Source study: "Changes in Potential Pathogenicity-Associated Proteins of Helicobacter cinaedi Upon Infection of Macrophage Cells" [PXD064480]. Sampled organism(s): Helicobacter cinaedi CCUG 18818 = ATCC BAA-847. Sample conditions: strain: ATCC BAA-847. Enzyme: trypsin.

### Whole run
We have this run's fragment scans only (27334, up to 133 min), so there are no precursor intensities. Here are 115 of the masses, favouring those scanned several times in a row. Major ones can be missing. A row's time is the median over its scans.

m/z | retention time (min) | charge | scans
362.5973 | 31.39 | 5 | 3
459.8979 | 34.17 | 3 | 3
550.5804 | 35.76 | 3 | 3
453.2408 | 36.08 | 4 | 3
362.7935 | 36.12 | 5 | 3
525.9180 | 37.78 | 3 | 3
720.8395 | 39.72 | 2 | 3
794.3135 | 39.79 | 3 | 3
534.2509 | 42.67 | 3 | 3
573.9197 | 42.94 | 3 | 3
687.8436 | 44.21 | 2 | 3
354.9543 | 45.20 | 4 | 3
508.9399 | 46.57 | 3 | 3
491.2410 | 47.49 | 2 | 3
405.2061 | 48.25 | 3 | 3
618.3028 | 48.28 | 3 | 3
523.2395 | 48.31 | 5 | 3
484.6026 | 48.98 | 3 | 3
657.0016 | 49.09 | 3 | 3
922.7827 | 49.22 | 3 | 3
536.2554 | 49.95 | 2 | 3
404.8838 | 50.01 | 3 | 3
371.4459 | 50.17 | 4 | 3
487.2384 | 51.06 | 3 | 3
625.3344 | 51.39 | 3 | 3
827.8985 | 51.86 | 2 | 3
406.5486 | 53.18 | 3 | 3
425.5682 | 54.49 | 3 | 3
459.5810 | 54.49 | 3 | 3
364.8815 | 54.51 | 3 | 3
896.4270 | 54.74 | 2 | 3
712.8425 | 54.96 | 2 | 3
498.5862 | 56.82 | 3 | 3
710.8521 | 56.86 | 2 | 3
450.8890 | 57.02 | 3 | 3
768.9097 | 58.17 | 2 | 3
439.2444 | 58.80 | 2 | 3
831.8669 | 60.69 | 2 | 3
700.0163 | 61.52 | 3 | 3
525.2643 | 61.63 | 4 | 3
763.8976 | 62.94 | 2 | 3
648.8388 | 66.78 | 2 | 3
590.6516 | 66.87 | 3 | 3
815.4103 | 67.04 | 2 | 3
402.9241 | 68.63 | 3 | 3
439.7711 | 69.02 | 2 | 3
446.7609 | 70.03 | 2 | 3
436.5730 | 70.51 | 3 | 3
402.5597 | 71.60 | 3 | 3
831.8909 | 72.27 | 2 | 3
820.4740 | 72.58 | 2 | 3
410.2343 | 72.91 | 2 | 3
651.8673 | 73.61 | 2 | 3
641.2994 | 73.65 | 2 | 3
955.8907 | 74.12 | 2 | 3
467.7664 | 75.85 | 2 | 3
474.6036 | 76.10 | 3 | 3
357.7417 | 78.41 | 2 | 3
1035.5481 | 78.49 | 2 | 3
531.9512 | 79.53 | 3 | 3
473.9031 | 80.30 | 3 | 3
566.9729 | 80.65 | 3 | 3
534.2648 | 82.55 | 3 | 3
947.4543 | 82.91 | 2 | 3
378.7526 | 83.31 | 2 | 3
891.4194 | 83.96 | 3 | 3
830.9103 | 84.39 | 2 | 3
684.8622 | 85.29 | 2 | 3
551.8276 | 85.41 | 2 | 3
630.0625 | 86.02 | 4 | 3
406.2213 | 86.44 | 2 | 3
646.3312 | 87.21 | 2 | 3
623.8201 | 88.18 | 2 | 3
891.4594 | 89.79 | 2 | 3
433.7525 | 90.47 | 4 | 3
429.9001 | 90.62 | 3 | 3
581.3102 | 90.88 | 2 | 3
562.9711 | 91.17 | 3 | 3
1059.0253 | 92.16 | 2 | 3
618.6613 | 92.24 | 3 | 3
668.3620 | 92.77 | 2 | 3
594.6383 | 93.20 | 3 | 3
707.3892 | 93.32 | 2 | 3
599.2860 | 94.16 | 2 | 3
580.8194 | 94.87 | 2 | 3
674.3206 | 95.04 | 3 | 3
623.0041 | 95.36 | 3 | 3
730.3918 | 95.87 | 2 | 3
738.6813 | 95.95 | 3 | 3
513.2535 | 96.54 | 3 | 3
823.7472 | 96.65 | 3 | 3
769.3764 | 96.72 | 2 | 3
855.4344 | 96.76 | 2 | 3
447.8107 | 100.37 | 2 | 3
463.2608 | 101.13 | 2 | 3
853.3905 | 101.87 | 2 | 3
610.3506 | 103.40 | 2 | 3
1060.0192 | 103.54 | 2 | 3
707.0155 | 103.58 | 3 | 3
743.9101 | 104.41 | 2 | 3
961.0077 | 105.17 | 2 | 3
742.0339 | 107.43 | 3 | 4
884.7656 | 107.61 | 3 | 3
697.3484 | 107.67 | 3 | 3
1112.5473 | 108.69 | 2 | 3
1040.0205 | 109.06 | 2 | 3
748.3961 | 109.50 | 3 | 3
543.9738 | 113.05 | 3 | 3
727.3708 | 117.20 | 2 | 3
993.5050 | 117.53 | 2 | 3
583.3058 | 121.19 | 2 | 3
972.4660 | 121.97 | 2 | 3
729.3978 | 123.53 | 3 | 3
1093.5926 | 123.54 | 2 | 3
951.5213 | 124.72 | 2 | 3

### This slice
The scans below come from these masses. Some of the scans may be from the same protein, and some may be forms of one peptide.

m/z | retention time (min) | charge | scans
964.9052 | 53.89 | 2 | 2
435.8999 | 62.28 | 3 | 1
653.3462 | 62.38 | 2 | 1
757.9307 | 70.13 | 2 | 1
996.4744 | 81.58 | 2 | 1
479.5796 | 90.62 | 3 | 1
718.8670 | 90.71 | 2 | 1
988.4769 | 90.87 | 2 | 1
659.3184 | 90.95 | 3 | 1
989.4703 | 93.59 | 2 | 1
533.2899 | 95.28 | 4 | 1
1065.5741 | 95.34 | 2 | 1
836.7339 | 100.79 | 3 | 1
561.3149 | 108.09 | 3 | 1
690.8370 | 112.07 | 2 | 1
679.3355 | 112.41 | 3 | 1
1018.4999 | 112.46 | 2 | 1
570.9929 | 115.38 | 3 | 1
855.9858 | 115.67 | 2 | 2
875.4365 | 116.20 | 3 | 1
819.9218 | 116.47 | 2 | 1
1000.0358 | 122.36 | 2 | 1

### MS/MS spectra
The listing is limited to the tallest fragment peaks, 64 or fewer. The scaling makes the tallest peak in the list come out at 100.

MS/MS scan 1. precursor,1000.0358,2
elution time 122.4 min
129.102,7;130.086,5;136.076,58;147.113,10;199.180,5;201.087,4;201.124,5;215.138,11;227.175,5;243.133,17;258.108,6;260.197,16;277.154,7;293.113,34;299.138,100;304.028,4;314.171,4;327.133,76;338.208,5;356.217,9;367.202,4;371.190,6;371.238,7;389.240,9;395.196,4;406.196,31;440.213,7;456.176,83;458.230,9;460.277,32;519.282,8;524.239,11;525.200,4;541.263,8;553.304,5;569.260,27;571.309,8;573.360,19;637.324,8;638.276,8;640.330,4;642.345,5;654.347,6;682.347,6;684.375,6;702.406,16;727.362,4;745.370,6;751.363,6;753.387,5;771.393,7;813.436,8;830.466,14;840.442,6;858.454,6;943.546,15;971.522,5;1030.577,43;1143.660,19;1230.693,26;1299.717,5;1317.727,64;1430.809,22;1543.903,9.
Possible identities:
1. YYELLSSLSLQEIAELK (99%)
Annotation: 299.138: a2, 456.176: b3, 327.133: b2, 1317.727: y12, 136.076: imm Y, 1030.577: y9, 293.113: YE internal, 460.277: y4, 406.196: YEL internal, 569.260: b4, 1230.693: y11, 1430.809: y13, 573.360: y5, 1143.660: y10, 243.133: EL internal, 702.406: y6, 260.197: y2, 943.546: y8, 830.466: y7, 215.138: EL-CO internal, 147.113: y1, 389.240: y3, 1543.903: y14, 356.217: ELL internal, 813.436: y7-NH3, 519.282: YELL internal, 541.263: a4, 129.102: y1-H2O, 371.190: LQE internal, 258.108: QE internal, 751.363: b6-H2O, 654.347: a5, 682.347: b5, 227.175: LL internal, 130.086: y1-NH3, 201.124: LS internal, 338.208: ELL-H2O internal, 1299.717: y12-H2O, 199.180: LL-CO internal, 314.171: EIA internal, 201.087: AE internal

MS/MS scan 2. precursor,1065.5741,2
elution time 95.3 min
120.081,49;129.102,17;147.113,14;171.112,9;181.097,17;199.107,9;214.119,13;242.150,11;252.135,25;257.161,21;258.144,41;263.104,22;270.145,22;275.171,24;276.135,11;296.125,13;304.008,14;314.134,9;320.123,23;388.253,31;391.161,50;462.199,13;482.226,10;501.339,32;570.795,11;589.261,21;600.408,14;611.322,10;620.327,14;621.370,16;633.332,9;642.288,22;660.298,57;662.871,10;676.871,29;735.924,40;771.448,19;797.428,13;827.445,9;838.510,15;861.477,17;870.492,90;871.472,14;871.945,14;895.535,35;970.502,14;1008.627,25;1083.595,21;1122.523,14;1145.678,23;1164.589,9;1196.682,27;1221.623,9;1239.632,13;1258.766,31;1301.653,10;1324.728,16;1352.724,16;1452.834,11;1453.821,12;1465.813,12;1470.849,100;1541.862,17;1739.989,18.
Possible identities:
1. AGFDPTAPDLHLGHTVLLQK (99%)
Annotation: 1470.849: y13, 870.492: y16^2+, 660.298: b7, 391.161: b4, 120.081: imm F, 258.144: y2-NH3, 735.924: y13^2+, 895.535: y8, 501.339: y4, 388.253: y3, 1258.766: y11, 252.135: PTA-H2O internal, 1008.627: y9, 275.171: y2, 1145.678: y10, 320.123: GFD internal, 263.104: FD internal, 642.288: b7-H2O, 270.145: PTA internal, 589.261: b6, 257.161: y2-H2O, 771.448: y14^2+, 1739.989: y16, 129.102: y1-H2O, 181.097: PT-H2O internal, 621.370: y11-NH3^2+, 838.510: y7, 147.113: y1, 1122.523: b11, 600.408: y5, 871.945: b17^2+, 296.125: DPT-H2O internal, 1453.821: y13-NH3, 276.135: b3, 242.150: LQ internal, 1452.834: y13-H2O, 482.226: PTAPD internal, 171.112: LG internal, 199.107: PT internal, 633.332: PDLHLG internal, 314.134: DPT internal

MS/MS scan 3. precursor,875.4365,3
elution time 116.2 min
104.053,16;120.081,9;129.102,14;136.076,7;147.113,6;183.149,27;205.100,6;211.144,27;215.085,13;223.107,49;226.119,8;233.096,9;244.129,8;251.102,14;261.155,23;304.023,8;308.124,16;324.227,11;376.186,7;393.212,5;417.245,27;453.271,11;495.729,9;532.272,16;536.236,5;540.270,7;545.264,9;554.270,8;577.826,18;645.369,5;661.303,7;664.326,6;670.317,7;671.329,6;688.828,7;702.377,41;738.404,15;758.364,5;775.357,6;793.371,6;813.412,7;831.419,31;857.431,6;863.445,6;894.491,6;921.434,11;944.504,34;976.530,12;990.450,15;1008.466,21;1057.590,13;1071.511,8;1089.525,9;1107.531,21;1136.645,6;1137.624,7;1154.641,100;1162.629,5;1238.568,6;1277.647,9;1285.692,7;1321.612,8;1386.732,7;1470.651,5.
Possible identities:
1. SYGLDKEQSVMTMPLLEGLDGVNK (99%)
Annotation: 1154.641: y11, 223.107: a2, 702.377: y7, 944.504: y9, 831.419: y8, 417.245: y4, 183.149: PL-CO internal, 211.144: PL internal, 261.155: y2, 1107.531: b10, 1008.466: b9, 577.826: y11^2+, 104.053: imm M, 532.272: y5, 308.124: b3, 990.450: b9-H2O, 251.102: b2, 129.102: y1-H2O, 1057.590: y10, 324.227: PLL internal, 453.271: PLLE internal, 921.434: b8, 233.096: b2-H2O, 495.729: b9-H2O^2+, 545.264: b10-H2O^2+, 1089.525: b10-H2O, 554.270: b10^2+, 244.129: y2-NH3, 1321.612: b12-H2O, 136.076: imm Y, 813.412: y8-H2O, 1285.692: y12, 1137.624: y11-NH3, 661.303: b12-H2O^2+, 670.317: b12^2+, 1386.732: y13, 793.371: b7, 664.326: b6, 1136.645: y11-H2O, 147.113: y1, 1238.568: b11, 775.357: b7-H2O, 536.236: b5, 1470.651: b13

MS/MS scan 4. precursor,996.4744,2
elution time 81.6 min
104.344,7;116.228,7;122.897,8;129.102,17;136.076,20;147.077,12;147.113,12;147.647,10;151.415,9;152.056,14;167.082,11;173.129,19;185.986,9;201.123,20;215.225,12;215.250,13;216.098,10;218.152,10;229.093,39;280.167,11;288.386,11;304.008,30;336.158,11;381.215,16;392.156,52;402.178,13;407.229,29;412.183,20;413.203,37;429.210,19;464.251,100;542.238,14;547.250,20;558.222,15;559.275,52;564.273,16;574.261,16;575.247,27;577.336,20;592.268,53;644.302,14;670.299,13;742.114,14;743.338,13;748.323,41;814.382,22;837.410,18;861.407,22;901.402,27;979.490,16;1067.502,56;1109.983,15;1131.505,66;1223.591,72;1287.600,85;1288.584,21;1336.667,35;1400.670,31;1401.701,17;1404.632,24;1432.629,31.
Possible identities:
1. SLNNYIGVTESANTM(+15.99)YAK (99%)
Annotation: 464.251: y4-CH4SO, 1287.600: y12, 1223.591: y12-CH4SO, 1131.505: y10, 1067.502: y10-CH4SO, 592.268: b5, 392.156: NNY internal, 1400.670: y13, 901.402: y8, 575.247: b5-NH3, 814.382: y7, 136.076: imm Y, 201.123: b2, 412.183: b4-NH3, 173.129: a2, 429.210: b4, 837.410: y8-CH4SO, 129.102: y1-H2O, 381.215: y3, 574.261: b5-H2O, 644.302: y12^2+, 743.338: y6, 147.113: y1, 218.152: y2

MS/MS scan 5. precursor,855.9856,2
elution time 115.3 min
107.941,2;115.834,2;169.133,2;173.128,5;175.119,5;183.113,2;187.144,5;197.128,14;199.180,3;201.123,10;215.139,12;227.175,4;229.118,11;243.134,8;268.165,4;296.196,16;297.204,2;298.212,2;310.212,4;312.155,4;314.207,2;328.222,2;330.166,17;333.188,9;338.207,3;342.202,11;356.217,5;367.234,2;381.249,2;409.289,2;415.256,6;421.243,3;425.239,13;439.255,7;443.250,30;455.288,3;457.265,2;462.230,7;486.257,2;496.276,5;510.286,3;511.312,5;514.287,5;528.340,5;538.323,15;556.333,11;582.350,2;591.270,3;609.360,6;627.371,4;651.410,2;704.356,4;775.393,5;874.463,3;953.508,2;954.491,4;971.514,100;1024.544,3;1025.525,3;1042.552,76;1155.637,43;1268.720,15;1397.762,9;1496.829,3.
Possible identities:
1. ITVELIAPVALEEGTR (99%)
Annotation: 971.514: y9, 1042.552: y10, 1155.637: y11, 443.250: b4, 330.166: TVE internal, 296.196: b3-H2O, 1268.720: y12, 538.323: b5-H2O, 197.128: b2-H2O, 425.239: b4-H2O, 215.139: b2, 556.333: b5, 229.118: VE internal, 342.202: VEL internal, 201.123: TV internal, 333.188: y3, 1397.762: y13, 243.134: EL internal, 462.230: y4, 415.256: a4, 356.217: ELI internal, 775.393: y7, 528.340: a5, 173.128: TV-CO internal, 187.144: a2, 175.119: y1, 268.165: APV internal, 312.155: TVE-H2O internal, 227.175: LI internal, 954.491: y9-NH3, 704.356: y6, 1025.525: y10-NH3, 591.270: y5, 1024.544: y10-H2O, 874.463: y8, 199.180: LI-CO internal, 1496.829: y14, 338.207: ELI-H2O internal, 455.288: VELI internal, 314.207: b3, 381.249: IAPV internal, 651.410: b6-H2O, 953.508: y9-H2O, 298.212: LIA internal, 183.113: TV-H2O internal, 486.257: y9^2+

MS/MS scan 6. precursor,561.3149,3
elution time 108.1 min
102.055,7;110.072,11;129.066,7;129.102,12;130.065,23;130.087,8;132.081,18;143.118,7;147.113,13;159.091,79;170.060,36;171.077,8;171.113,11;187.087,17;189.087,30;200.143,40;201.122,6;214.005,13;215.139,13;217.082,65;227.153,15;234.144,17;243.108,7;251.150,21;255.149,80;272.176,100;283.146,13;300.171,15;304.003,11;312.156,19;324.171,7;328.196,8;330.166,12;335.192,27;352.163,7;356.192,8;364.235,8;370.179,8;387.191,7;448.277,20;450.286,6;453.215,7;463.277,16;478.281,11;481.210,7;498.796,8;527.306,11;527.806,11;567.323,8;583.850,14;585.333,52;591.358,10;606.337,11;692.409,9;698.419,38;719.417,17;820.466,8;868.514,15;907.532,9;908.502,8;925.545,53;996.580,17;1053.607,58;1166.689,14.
Possible identities:
1. WLSELGAGGIIHLTSK (99%)
Annotation: 272.176: a2, 159.091: imm W, 217.082: SE internal, 1053.607: y11, 925.545: y9, 585.333: y5, 698.419: y6, 189.087: TS internal, 335.192: y3, 251.150: IH internal, 448.277: y4, 312.156: LSE-H2O internal, 234.144: y2, 996.580: y10, 463.277: y9^2+, 868.514: y8, 300.171: b2, 1166.689: y12, 583.850: y12^2+, 147.113: y1, 215.139: LT internal, 129.102: y1-H2O, 330.166: LSE internal, 110.072: imm H, 527.806: y11^2+ 13C, 527.306: y11^2+, 171.113: LG internal, 907.532: y9-H2O, 498.796: y10^2+, 171.077: TS-H2O internal, 364.235: IIH internal, 567.323: y5-H2O, 130.087: y1-NH3, 129.066: GA internal, 102.055: imm E, 243.108: GAGG internal, 143.118: LG-CO internal, 201.122: LS internal

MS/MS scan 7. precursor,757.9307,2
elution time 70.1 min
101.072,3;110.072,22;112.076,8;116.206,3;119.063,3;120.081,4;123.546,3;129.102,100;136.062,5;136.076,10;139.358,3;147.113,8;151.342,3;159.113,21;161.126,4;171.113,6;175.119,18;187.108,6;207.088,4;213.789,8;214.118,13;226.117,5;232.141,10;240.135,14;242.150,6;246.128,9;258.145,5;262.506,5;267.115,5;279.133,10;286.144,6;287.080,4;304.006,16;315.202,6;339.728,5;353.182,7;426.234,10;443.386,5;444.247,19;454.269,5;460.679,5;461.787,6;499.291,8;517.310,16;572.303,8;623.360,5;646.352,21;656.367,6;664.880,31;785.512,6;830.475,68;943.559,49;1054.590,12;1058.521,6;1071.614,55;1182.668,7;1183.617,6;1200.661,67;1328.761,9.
Possible identities:
1. SVKEQLALEITQR (99%)
Annotation: 830.475: y7, 1200.661: y10, 1071.614: y9, 943.559: y8, 664.880: y11^2+, 646.352: y5, 159.113: a2, 444.247: b4, 175.119: y1, 517.310: y4, 240.135: KE-H2O internal, 1054.590: y9-NH3, 426.234: b4-H2O, 1328.761: y11, 499.291: KEQL internal, 572.303: b5, 242.150: QL internal, 315.202: b3, 656.367: y11-NH3^2+, 187.108: b2, 258.145: KE internal, 101.072: imm Q

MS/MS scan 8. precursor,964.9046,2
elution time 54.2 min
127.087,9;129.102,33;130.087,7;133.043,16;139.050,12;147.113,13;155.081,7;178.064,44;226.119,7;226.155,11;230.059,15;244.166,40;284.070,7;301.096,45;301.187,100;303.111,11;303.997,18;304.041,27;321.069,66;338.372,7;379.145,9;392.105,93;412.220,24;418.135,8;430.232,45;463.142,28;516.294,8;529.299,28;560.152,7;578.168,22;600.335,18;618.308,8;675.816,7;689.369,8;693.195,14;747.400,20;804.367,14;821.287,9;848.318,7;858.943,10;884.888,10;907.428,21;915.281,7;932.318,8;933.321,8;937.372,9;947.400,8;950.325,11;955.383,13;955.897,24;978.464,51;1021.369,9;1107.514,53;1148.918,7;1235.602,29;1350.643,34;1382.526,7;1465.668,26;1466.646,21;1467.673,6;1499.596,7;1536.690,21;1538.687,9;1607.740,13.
Possible identities: unidentified

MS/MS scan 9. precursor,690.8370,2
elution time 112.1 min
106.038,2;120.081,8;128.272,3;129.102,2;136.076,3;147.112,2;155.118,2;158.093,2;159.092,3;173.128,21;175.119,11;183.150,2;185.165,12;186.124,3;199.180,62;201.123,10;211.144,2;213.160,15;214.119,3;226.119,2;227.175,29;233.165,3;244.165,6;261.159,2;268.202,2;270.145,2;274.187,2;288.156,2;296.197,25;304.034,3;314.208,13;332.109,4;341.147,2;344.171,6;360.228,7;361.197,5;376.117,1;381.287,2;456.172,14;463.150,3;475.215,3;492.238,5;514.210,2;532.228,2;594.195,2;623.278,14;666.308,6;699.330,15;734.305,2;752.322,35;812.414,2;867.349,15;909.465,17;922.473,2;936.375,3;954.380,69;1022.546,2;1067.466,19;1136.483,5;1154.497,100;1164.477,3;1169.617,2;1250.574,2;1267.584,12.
Possible identities:
1. ILSISDEMMWR (99%)
Annotation: 1154.497: y9, 954.380: y7, 199.180: a2, 752.322: y5, 227.175: b2, 296.197: b3-H2O, 173.128: LS-CO internal, 1067.466: y8, 867.349: y6, 623.278: y4, 314.208: b3, 1267.584: y10, 175.119: y1, 201.123: LS internal, 344.171: y2-NH3, 1136.483: y9-H2O, 492.238: y3, 361.197: y2, 332.109: SDE internal, 463.150: SDEM internal, 475.215: y3-NH3, 936.375: y7-H2O, 159.092: imm W, 158.093: y1-NH3, 288.156: SIS internal, 270.145: SIS-H2O internal, 734.305: y5-H2O, 376.117: DEM internal

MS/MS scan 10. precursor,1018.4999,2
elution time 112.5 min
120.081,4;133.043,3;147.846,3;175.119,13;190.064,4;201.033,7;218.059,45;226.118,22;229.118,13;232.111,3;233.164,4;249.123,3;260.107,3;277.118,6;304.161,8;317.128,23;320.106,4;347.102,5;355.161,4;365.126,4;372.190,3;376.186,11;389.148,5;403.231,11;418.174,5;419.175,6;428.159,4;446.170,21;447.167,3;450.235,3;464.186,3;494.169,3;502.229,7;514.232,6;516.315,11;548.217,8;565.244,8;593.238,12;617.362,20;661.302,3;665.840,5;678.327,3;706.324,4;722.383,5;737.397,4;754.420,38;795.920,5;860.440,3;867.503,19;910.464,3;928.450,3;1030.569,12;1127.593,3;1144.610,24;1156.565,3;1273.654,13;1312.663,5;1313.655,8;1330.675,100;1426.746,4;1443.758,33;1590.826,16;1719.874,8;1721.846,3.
Possible identities:
1. GC(+57.02)VEFIGENYIHTLVER (99%)
Annotation: 1330.675: y11, 218.059: b2, 754.420: y6, 1443.758: y12, 1144.610: y9, 317.128: b3, 446.170: b4, 617.362: y5, 867.503: y7, 1590.826: y13, 229.118: VE internal, 1273.654: y10, 175.119: y1, 593.238: b5, 1030.569: y8, 403.231: y3, 516.315: y4, 376.186: VEF internal, 1313.655: y11-NH3, 304.161: y2, 565.244: a5, 1719.874: y14, 277.118: EF internal, 722.383: y12^2+, 665.840: y11^2+, 389.148: C(+57.02)VE internal, 1312.663: y11-H2O, 418.174: a4, 795.920: y13^2+, 737.397: y6-NH3, 706.324: b6, 190.064: a2, 120.081: imm F, 428.159: b4-H2O, 133.043: imm C(cam), 260.107: C(+57.02)V internal, 232.111: C(+57.02)V-CO internal, 249.123: EF-CO internal, 1127.593: y9-NH3, 678.327: a6, 860.440: y14^2+

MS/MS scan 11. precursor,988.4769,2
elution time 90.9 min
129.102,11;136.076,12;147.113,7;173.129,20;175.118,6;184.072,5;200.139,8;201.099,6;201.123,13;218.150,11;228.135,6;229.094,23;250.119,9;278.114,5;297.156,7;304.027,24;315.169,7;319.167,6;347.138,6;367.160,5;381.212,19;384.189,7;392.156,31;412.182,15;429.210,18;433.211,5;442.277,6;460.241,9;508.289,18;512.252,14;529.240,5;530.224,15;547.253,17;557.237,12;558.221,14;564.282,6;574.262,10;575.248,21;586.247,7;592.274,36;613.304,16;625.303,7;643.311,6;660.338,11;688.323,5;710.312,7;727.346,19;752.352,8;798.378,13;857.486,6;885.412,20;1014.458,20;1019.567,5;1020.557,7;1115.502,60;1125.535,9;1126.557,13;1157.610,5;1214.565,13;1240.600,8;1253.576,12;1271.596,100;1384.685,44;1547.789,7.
Relative to scan 4, the neutral mass is about 15.99 Da lighter. Recurring here: scan 4's b2, b4, b5, y1, y2 and y3. Moved by the same mass: scan 4's y6 to 727.346, y7 to 798.378, y8 to 885.412, y10 to 1115.502, y12 to 1271.596.
Possible identities:
1. SLNNYIGVTESANTMYAK (99%)
Annotation: 1271.596: y12, 1115.502: y10, 1384.685: y13, 592.274: b5, 392.156: NNY internal, 229.094: NN internal, 575.248: b5-NH3, 1014.458: y9, 173.129: a2, 885.412: y8, 727.346: y6, 381.212: y3, 429.210: b4, 613.304: y5, 412.182: b4-NH3, 512.252: y4, 798.378: y7, 1214.565: y11, 201.123: b2, 136.076: imm Y, 1253.576: y12-H2O, 129.102: y1-H2O, 218.150: y2, 574.262: b5-H2O, 250.119: NY-CO internal, 200.139: y2-H2O, 710.312: y6-NH3, 147.113: y1, 315.169: b3, 297.156: b3-H2O, 228.135: LN internal, 564.282: a5, 347.138: NTM internal, 201.099: NN-CO internal, 278.114: NY internal, 688.323: b6-NH3

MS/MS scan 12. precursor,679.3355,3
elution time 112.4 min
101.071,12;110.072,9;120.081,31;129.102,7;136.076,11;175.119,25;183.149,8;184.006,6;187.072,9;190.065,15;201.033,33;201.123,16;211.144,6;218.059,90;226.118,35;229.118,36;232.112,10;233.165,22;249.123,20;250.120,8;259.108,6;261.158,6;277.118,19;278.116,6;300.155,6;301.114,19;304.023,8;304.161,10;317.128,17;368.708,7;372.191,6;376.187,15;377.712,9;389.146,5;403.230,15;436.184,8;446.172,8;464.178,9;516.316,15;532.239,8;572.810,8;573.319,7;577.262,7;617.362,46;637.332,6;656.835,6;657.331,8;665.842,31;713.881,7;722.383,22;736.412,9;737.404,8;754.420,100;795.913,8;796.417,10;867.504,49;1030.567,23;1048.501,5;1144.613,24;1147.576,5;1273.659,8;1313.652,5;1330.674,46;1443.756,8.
The same neutral mass as scan 10, at another charge and at about the same time. Shared peaks include that scan's y8, y9, y10, y11, y11^2+, y12, y12^2+ and y13^2+.
Possible identities:
1. GC(+57.02)VEFIGENYIHTLVER (99%)
Annotation: 754.420: y6, 218.059: b2, 867.504: y7, 1330.674: y11, 617.362: y5, 229.118: VE internal, 120.081: imm F, 665.842: y11^2+, 175.119: y1, 1144.613: y9, 1030.567: y8, 722.383: y12^2+, 233.165: FI-CO internal, 249.123: EF-CO internal, 277.118: EF internal, 301.114: GEN internal, 317.128: b3, 201.123: VE-CO internal, 516.316: y4, 190.065: a2, 376.187: VEF internal, 403.230: y3, 136.076: imm Y, 304.161: y2, 796.417: y13^2+ 13C, 377.712: y6^2+, 464.178: GENY internal, 736.412: y6-H2O, 187.072: GE internal, 110.072: imm H, 1273.659: y10, 446.172: b4, 572.810: y9^2+, 1443.756: y12, 657.331: y11-NH3^2+, 795.913: y13^2+, 368.708: y6-H2O^2+, 261.158: FI internal, 259.108: EF-H2O internal, 637.332: y10^2+, 300.155: IGE internal, 656.835: y11-H2O^2+, 1313.652: y11-NH3, 389.146: C(+57.02)VE internal

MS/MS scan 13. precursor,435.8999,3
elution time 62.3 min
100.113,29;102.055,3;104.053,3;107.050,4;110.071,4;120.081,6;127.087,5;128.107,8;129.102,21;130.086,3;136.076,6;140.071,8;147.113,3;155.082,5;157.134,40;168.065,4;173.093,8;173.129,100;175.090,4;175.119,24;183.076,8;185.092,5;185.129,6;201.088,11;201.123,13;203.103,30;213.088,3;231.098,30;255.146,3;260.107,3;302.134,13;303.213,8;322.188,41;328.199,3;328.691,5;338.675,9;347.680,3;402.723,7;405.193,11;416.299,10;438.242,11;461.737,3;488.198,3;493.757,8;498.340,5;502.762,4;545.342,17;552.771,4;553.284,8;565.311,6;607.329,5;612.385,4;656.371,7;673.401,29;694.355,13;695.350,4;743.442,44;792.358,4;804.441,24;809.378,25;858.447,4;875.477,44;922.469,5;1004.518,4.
Possible identities:
1. SITEAMQELKR (99%)
Annotation: 173.129: a2, 875.477: y7, 203.103: TE-CO internal, 231.098: TE internal, 673.401: y5, 175.119: y1, 804.441: y6, 545.342: y4, 302.134: TEA internal, 201.123: b2, 201.088: EA internal, 438.242: y7^2+, 416.299: y3, 493.757: y8-H2O^2+, 173.093: EA-CO internal, 553.284: y9^2+, 183.076: EA-H2O internal, 303.213: y2, 656.371: y5-NH3, 402.723: y6^2+, 328.691: y5-NH3^2+, 1004.518: y8, 858.447: y7-NH3, 502.762: y8^2+, 213.088: TE-H2O internal, 102.055: imm E, 104.053: imm M, 328.199: y5-H2O^2+, 260.107: MQ internal

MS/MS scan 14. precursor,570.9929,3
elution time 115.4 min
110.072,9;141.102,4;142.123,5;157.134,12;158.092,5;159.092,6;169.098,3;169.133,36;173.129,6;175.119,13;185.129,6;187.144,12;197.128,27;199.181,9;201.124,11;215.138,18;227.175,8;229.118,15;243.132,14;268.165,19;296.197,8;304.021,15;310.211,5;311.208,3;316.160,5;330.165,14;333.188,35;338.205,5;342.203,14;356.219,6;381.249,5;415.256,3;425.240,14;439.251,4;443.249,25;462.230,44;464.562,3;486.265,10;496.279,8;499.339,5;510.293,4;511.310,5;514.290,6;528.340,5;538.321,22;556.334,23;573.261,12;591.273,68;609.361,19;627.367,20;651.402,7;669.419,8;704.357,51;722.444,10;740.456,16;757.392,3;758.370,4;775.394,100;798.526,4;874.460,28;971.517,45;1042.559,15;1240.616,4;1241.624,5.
The same neutral mass as scan 5, at another charge and at about the same time. Shared peaks include scan 5's y4, y5, y6, y7, y8, y9, y9^2+ and y10.
Possible identities:
1. ITVELIAPVALEEGTR (99%)
Annotation: 775.394: y7, 591.273: y5, 704.357: y6, 971.517: y9, 462.230: y4, 333.188: y3, 874.460: y8, 197.128: b2-H2O, 443.249: b4, 556.334: b5, 538.321: b5-H2O, 268.165: APV internal, 215.138: b2, 740.456: b7, 229.118: VE internal, 1042.559: y10, 243.132: EL internal, 342.203: VEL internal, 425.240: b4-H2O, 330.165: TVE internal, 175.119: y1, 157.134: IA-CO internal, 187.144: a2, 573.261: y5-H2O, 201.124: TV internal, 486.265: y9^2+, 722.444: b7-H2O, 199.181: LI-CO internal, 227.175: LI internal, 296.197: b3-H2O, 669.419: b6, 651.402: b6-H2O, 173.129: TV-CO internal, 185.129: IA internal, 356.219: ELI internal, 381.249: IAPV internal, 158.092: y1-NH3, 528.340: a5, 316.160: y3-NH3, 338.205: ELI-H2O internal, 141.102: AP-CO internal, 758.370: y7-NH3, 510.293: PVALE internal, 415.256: a4, 169.098: AP internal

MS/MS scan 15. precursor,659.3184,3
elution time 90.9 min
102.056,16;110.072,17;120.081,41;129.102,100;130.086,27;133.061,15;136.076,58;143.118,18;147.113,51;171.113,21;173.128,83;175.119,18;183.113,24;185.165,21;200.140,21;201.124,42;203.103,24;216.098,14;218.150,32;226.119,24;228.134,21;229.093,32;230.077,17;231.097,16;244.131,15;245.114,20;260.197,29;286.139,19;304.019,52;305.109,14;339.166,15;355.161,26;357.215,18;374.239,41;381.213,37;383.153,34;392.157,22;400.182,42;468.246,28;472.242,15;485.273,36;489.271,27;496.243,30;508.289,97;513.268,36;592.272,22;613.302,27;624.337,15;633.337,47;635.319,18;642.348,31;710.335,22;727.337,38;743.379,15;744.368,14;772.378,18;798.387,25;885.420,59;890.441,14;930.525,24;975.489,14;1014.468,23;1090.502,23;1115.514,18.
Same neutral mass as scan 11, at another charge and at about the same time. The peaks in common include that scan's y2, y3, y5, y6, y7, y8, y9 and y10.
Possible identities:
1. SLNNYIGVTESANTMYAK (99%)
Annotation: 129.102: y1-H2O, 173.128: a2, 885.420: y8, 136.076: imm Y, 147.113: y1, 201.124: b2, 727.337: y6, 381.213: y3, 218.150: y2, 613.302: y5, 130.086: y1-NH3, 798.387: y7, 183.113: b2-H2O, 1014.468: y9, 592.272: b5, 392.157: NNY internal, 200.140: y2-H2O, 1115.514: y10, 102.056: imm E, 744.368: b7-H2O

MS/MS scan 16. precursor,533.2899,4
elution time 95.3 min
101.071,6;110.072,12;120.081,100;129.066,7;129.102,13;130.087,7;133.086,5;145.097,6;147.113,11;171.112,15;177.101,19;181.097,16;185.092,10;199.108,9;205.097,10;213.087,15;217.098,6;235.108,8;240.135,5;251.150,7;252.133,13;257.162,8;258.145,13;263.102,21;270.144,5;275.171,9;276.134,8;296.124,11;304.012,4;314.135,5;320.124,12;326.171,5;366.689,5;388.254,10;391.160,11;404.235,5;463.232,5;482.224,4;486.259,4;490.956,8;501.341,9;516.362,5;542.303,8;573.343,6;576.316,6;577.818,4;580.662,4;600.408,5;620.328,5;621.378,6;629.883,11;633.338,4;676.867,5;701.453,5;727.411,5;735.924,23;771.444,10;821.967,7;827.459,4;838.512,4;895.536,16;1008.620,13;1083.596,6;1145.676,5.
The same neutral mass as scan 2, at another charge and at about the same time. The peaks in common include that scan's y4, y5, y7, y8, y9, y10, y13^2+ and y14^2+.
Possible identities:
1. AGFDPTAPDLHLGHTVLLQK (99%)
Annotation: 120.081: imm F, 735.924: y13^2+, 263.102: FD internal, 177.101: GF-CO internal, 895.536: y8, 181.097: PT-H2O internal, 213.087: DP internal, 171.112: LG internal, 252.133: PTA-H2O internal, 129.102: y1-H2O, 1008.620: y9, 258.145: y2-NH3, 110.072: imm H, 320.124: GFD internal, 147.113: y1, 391.160: b4, 629.883: y11^2+, 296.124: DPT-H2O internal, 388.254: y3, 771.444: y14^2+, 185.092: DP-CO internal, 205.097: GF internal, 275.171: y2, 199.108: PT internal, 501.341: y4, 235.108: FD-CO internal, 276.134: b3, 490.956: y13^3+, 257.162: y2-H2O, 130.087: y1-NH3, 251.150: LH internal, 129.066: b2, 821.967: y15^2+, 101.071: a2, 621.378: y11-NH3^2+, 576.316: PDLHL internal, 573.343: y10^2+, 1145.676: y10, 463.232: PDLH internal, 600.408: y5, 701.453: y6, 314.135: DPT internal, 727.411: y13-NH3^2+, 270.144: PTA internal, 326.171: PDL internal, 482.224: PTAPD internal, 838.512: y7, 580.662: y16^3+, 633.338: PDLHLG internal

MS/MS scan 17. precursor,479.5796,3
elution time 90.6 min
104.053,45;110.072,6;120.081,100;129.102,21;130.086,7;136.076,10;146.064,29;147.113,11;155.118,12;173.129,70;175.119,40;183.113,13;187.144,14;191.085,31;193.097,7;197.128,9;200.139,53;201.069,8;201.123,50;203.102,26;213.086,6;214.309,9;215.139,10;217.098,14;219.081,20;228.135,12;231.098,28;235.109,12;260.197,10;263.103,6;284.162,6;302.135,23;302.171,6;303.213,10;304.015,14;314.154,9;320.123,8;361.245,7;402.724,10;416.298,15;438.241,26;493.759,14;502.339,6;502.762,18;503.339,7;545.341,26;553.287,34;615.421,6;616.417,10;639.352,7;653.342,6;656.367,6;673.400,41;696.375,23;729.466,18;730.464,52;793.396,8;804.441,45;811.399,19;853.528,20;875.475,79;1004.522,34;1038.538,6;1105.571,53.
Against scan 13, this peptide measures about 131.04 Da heavier. Shared peaks include that scan's y5, y6, y6^2+, y7, y7^2+, y8, y8^2+ and y9^2+.
Possible identities:
1. MSITEAMQELKR (99%)
Annotation: 875.475: y7, 173.129: SI-CO internal, 1105.571: y9, 200.139: y3-NH3^2+, 201.123: SI internal, 104.053: imm M, 804.441: y6, 673.400: y5, 175.119: y1, 1004.522: y8, 553.287: y9^2+, 191.085: a2, 231.098: TE internal, 438.241: y7^2+, 203.102: TE-CO internal, 545.341: y4, 302.135: TEA internal, 219.081: b2, 502.762: y8^2+, 416.298: y3, 493.759: y8-H2O^2+, 187.144: IT-CO internal, 183.113: SI-H2O internal, 402.724: y6^2+, 215.139: IT internal, 303.213: y2, 197.128: IT-H2O internal, 314.154: b3-H2O, 201.069: b2-H2O, 284.162: SIT-H2O internal, 656.367: y5-NH3, 653.342: y11^2+, 213.086: TE-H2O internal, 302.171: SIT internal

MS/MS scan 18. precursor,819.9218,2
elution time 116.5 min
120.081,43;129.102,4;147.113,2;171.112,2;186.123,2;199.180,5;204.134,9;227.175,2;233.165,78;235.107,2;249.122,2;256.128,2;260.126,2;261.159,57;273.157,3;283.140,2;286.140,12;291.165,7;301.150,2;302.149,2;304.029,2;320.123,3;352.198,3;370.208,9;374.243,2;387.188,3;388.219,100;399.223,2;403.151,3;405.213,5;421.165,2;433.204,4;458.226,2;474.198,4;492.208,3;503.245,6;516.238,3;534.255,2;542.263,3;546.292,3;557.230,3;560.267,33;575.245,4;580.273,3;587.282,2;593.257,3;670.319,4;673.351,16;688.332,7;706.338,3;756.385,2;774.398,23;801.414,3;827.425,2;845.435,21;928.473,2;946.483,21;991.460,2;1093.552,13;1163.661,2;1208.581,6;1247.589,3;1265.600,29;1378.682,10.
Possible identities:
1. FLIGDFTATIGDPSGK (99%)
Annotation: 388.219: y4, 233.165: a2, 261.159: b2, 120.081: imm F, 560.267: y6, 1265.600: y13, 774.398: y8, 946.483: y10, 845.435: y9, 673.351: y7, 1093.552: y11, 286.140: IGD internal, 1378.682: y14, 370.208: y4-H2O, 204.134: y2, 291.165: y3, 503.245: y5, 1208.581: y12, 199.180: LI-CO internal, 129.102: y1-H2O, 320.123: GDF internal, 1247.589: y13-H2O, 273.157: y3-H2O, 546.292: b5, 387.188: TIGD internal, 374.243: b3, 928.473: y10-H2O, 399.223: LIGD internal, 186.123: y2-H2O, 227.175: LI internal, 756.385: y8-H2O, 171.112: IG internal, 249.122: FT internal, 827.425: y9-H2O, 147.113: y1

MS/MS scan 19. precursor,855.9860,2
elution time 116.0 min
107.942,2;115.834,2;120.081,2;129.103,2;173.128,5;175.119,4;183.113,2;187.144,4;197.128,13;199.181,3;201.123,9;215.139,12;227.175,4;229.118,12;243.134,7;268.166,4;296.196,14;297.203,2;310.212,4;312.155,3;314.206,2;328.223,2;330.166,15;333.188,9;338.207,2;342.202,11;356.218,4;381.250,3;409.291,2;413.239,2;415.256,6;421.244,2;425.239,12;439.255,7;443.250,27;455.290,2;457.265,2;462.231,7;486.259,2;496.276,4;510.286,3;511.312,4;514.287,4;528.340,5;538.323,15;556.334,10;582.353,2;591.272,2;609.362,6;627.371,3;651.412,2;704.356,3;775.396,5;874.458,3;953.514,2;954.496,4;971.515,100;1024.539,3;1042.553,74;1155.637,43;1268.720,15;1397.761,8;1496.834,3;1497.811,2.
The same neutral mass as scan 14, at another charge. Recurring here: that scan's y4, y5, y6, y7, y8, y9, y9^2+ and y10.
Possible identities:
1. ITVELIAPVALEEGTR (99%)
Annotation: 971.515: y9, 1042.553: y10, 1155.637: y11, 443.250: b4, 330.166: TVE internal, 1268.720: y12, 538.323: b5-H2O, 296.196: b3-H2O, 197.128: b2-H2O, 425.239: b4-H2O, 215.139: b2, 229.118: VE internal, 342.202: VEL internal, 556.334: b5, 333.188: y3, 201.123: TV internal, 1397.761: y13, 462.231: y4, 243.134: EL internal, 415.256: a4, 775.396: y7, 173.128: TV-CO internal, 528.340: a5, 356.218: ELI internal, 187.144: a2, 268.166: APV internal, 175.119: y1, 227.175: LI internal, 954.496: y9-NH3, 312.155: TVE-H2O internal, 1496.834: y14, 199.181: LI-CO internal, 704.356: y6, 1024.539: y10-H2O, 874.458: y8, 381.250: IAPV internal, 591.272: y5, 338.207: ELI-H2O internal, 651.412: b6-H2O, 314.206: b3, 455.290: VELI internal, 183.113: TV-H2O internal, 413.239: VALE internal, 486.259: y9^2+

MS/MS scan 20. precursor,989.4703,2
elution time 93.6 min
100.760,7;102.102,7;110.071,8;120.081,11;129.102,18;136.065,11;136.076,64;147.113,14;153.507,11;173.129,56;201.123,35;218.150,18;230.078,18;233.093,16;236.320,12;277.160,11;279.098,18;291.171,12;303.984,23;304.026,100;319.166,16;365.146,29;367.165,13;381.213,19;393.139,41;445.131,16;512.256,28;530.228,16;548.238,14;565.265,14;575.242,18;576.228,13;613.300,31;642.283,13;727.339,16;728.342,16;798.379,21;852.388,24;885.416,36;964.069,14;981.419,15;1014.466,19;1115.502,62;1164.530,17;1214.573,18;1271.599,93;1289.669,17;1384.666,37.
Possible identities:
1. SLN(+0.98)NYIGVTESANTMYAK as its M+1 isotope (60%)
2. SLNN(+0.98)YIGVTESANTMYAK as its M+1 isotope (25%)
Annotation for the first candidate: 1271.599: y12, 136.076: imm Y, 1115.502: y10, 173.129: a2, 393.139: N(+0.98)NY internal, 1384.666: y13, 885.416: y8, 201.123: b2, 613.300: y5, 512.256: y4, 798.379: y7, 381.213: y3, 1014.466: y9, 230.078: N(+0.98)N internal, 129.102: y1-H2O, 575.242: b5-H2O, 1214.573: y11, 218.150: y2, 233.093: TM internal, 728.342: y6 13C, 727.339: y6, 147.113: y1, 576.228: b5-NH3

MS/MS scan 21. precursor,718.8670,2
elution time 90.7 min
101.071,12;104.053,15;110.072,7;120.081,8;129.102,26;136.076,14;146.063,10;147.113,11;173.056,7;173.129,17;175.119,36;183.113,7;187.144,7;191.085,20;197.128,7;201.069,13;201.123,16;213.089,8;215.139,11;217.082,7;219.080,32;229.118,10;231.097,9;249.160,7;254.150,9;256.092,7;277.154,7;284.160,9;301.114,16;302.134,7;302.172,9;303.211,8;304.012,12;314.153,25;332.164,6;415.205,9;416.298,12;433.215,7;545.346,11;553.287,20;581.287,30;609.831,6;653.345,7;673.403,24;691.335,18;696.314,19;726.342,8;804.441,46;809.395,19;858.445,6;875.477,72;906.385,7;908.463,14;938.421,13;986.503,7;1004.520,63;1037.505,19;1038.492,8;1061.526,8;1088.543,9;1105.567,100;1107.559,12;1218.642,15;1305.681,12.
Same neutral mass as scan 17, at another charge and at about the same time. The peaks in common include scan 17's y4, y5, y6, y7, y8, y9, y9^2+ and y11^2+.
Possible identities:
1. MSITEAMQELKR (99%)
Annotation: 1105.567: y9, 875.477: y7, 1004.520: y8, 804.441: y6, 175.119: y1, 219.080: b2, 314.153: b3-H2O, 673.403: y5, 553.287: y9^2+, 191.085: a2, 173.129: SI-CO internal, 201.123: SI internal, 104.053: imm M, 1218.642: y10, 201.069: b2-H2O, 101.071: imm Q, 1305.681: y11, 416.298: y3, 215.139: IT internal, 545.346: y4, 284.160: SIT-H2O internal, 231.097: TE internal, 302.172: SIT internal, 415.205: b4-H2O, 1088.543: y9-NH3, 303.211: y2, 213.089: TE-H2O internal, 433.215: b4, 653.345: y11^2+, 187.144: IT-CO internal, 986.503: y8-H2O, 197.128: IT-H2O internal, 183.113: SI-H2O internal, 302.134: TEA internal, 609.831: y10^2+, 858.445: y7-NH3, 332.164: b3

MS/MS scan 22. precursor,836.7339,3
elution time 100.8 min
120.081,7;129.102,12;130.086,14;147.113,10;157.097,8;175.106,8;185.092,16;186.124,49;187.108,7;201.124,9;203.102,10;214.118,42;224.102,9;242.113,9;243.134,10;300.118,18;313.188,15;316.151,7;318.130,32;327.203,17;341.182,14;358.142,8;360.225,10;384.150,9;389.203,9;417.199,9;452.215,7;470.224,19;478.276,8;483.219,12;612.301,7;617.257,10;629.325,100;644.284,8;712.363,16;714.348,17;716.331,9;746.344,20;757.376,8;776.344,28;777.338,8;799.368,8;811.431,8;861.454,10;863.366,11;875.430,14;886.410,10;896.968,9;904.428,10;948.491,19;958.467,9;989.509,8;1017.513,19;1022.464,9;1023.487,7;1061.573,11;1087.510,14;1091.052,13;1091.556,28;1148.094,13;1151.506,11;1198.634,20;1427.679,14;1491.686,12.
Possible identities:
1. TTDVTGSIELPSGVEM(+15.99)VM(+15.99)PGDNVK (90%)
Annotation: 629.325: y6, 186.124: NV-CO internal, 214.118: NV internal, 318.130: b3, 746.344: y14^2+, 470.224: PSGVE internal, 1017.513: b10, 300.118: b3-H2O, 714.348: y14-CH4SO^2+, 712.363: y7-CH4SO, 185.092: b2-H2O, 1087.510: y10-CH4SO, 130.086: y1-NH3, 875.430: y8, 1427.679: y14-CH4SO, 341.182: PSGV internal, 129.102: y1-H2O, 483.219: PGDNV internal, 1491.686: y14, 1151.506: y10, 886.410: b9-H2O, 147.113: y1, 360.225: y3, 904.428: b9, 617.257: PSGVEM(+15.99) internal, 203.102: b2, 243.134: IE internal, 201.124: VT internal, 417.199: b4, 1022.464: y9, 958.467: y18-H2O^2+, 389.203: a4, 224.102: PSG-H2O internal, 242.113: PSG internal, 384.150: PGDN internal, 757.376: b8-H2O, 989.509: a10, 157.097: GV internal, 175.106: a2, 644.284: b7-H2O, 811.431: y8-CH4SO, 316.151: TDV internal, 612.301: y6-NH3

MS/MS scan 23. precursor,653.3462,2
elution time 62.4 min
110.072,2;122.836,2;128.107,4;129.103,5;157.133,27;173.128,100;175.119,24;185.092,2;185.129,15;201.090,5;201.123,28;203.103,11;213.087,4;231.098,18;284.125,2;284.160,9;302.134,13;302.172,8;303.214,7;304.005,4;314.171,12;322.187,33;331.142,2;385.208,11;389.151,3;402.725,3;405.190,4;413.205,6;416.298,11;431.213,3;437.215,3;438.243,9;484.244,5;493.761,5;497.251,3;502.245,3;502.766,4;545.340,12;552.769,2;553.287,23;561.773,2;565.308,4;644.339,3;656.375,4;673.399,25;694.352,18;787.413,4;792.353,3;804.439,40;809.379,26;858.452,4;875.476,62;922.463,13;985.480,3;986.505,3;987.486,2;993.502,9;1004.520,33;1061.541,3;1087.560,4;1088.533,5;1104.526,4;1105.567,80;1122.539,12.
The same neutral mass as scan 13, in a different charge state and at about the same time. Shared peaks include that scan's y5, y6, y6^2+, y7, y7^2+, y8, y8^2+ and y9^2+.
Possible identities:
1. SITEAMQELKR (99%)
Annotation: 173.128: a2, 1105.567: y9, 875.476: y7, 804.439: y6, 1004.520: y8, 201.123: b2, 673.399: y5, 175.119: y1, 553.287: y9^2+, 231.098: TE internal, 302.134: TEA internal, 545.340: y4, 203.103: TE-CO internal, 416.298: y3, 438.243: y7^2+, 284.160: b3-H2O, 302.172: b3, 303.214: y2, 413.205: b4-H2O, 1088.533: y9-NH3, 484.244: b5-H2O, 493.761: y8-H2O^2+, 213.087: TE-H2O internal, 656.375: y5-NH3, 858.452: y7-NH3, 1087.560: y9-H2O, 502.766: y8^2+, 787.413: y6-NH3, 402.725: y6^2+, 644.339: prec-H2O^2+, 986.505: y8-H2O, 389.151: MQE internal, 431.213: b4, 284.125: TEA-H2O internal, 987.486: y8-NH3, 331.142: AMQ internal

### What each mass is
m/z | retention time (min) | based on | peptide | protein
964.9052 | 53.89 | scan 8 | unknown | -
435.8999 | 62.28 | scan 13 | SITEAMQELKR | tyrS
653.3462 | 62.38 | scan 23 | SITEAMQELKR | tyrS
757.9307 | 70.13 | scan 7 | SVKEQLALEITQR | tyrS
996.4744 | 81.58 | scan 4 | SLNNYIGVTESANTM(+15.99)YAK | tyrS
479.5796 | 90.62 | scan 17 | MSITEAMQELKR | tyrS
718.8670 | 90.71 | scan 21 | MSITEAMQELKR | tyrS
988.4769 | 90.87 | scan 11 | SLNNYIGVTESANTMYAK | tyrS
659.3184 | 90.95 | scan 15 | SLNNYIGVTESANTMYAK | tyrS
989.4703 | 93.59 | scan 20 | SLN(+0.98)NYIGVTESANTMYAK as its M+1 isotope (uncertain) | tyrS
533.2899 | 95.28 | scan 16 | AGFDPTAPDLHLGHTVLLQK | tyrS
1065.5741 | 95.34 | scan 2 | AGFDPTAPDLHLGHTVLLQK | tyrS
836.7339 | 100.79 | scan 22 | TTDVTGSIELPSGVEM(+15.99)VM(+15.99)PGDNVK | tuf
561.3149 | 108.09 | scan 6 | WLSELGAGGIIHLTSK | tyrS
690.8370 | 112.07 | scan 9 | ILSISDEMMWR | tyrS
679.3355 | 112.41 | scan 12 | GC(+57.02)VEFIGENYIHTLVER | tyrS
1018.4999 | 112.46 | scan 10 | GC(+57.02)VEFIGENYIHTLVER | tyrS
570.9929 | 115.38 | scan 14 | ITVELIAPVALEEGTR | tuf
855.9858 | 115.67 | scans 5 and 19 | ITVELIAPVALEEGTR | tuf
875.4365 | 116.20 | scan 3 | SYGLDKEQSVMTMPLLEGLDGVNK | tyrS
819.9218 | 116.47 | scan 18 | FLIGDFTATIGDPSGK | tyrS
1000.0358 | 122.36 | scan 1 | YYELLSSLSLQEIAELK | tyrS

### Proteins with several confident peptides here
- Scans 1, 2, 3, 4, 6, 7, 9, 10, 11, 12, 13, 15, 16, 17, 18, 20, 21 and 23: 11 peptides of Tyrosine--tRNA ligase (tyrS, A0AAI8MLB8). These scans cover residues 1-29, 41-60, 73-88, 128-143, 207-230, 234-279 and 291-303 of its 400 residues.
- Scans 5, 14, 19 and 22: 2 peptides of Elongation factor Tu (tuf, A0AAI8QHM7). These scans cover residues 340-379 of its 399 residues.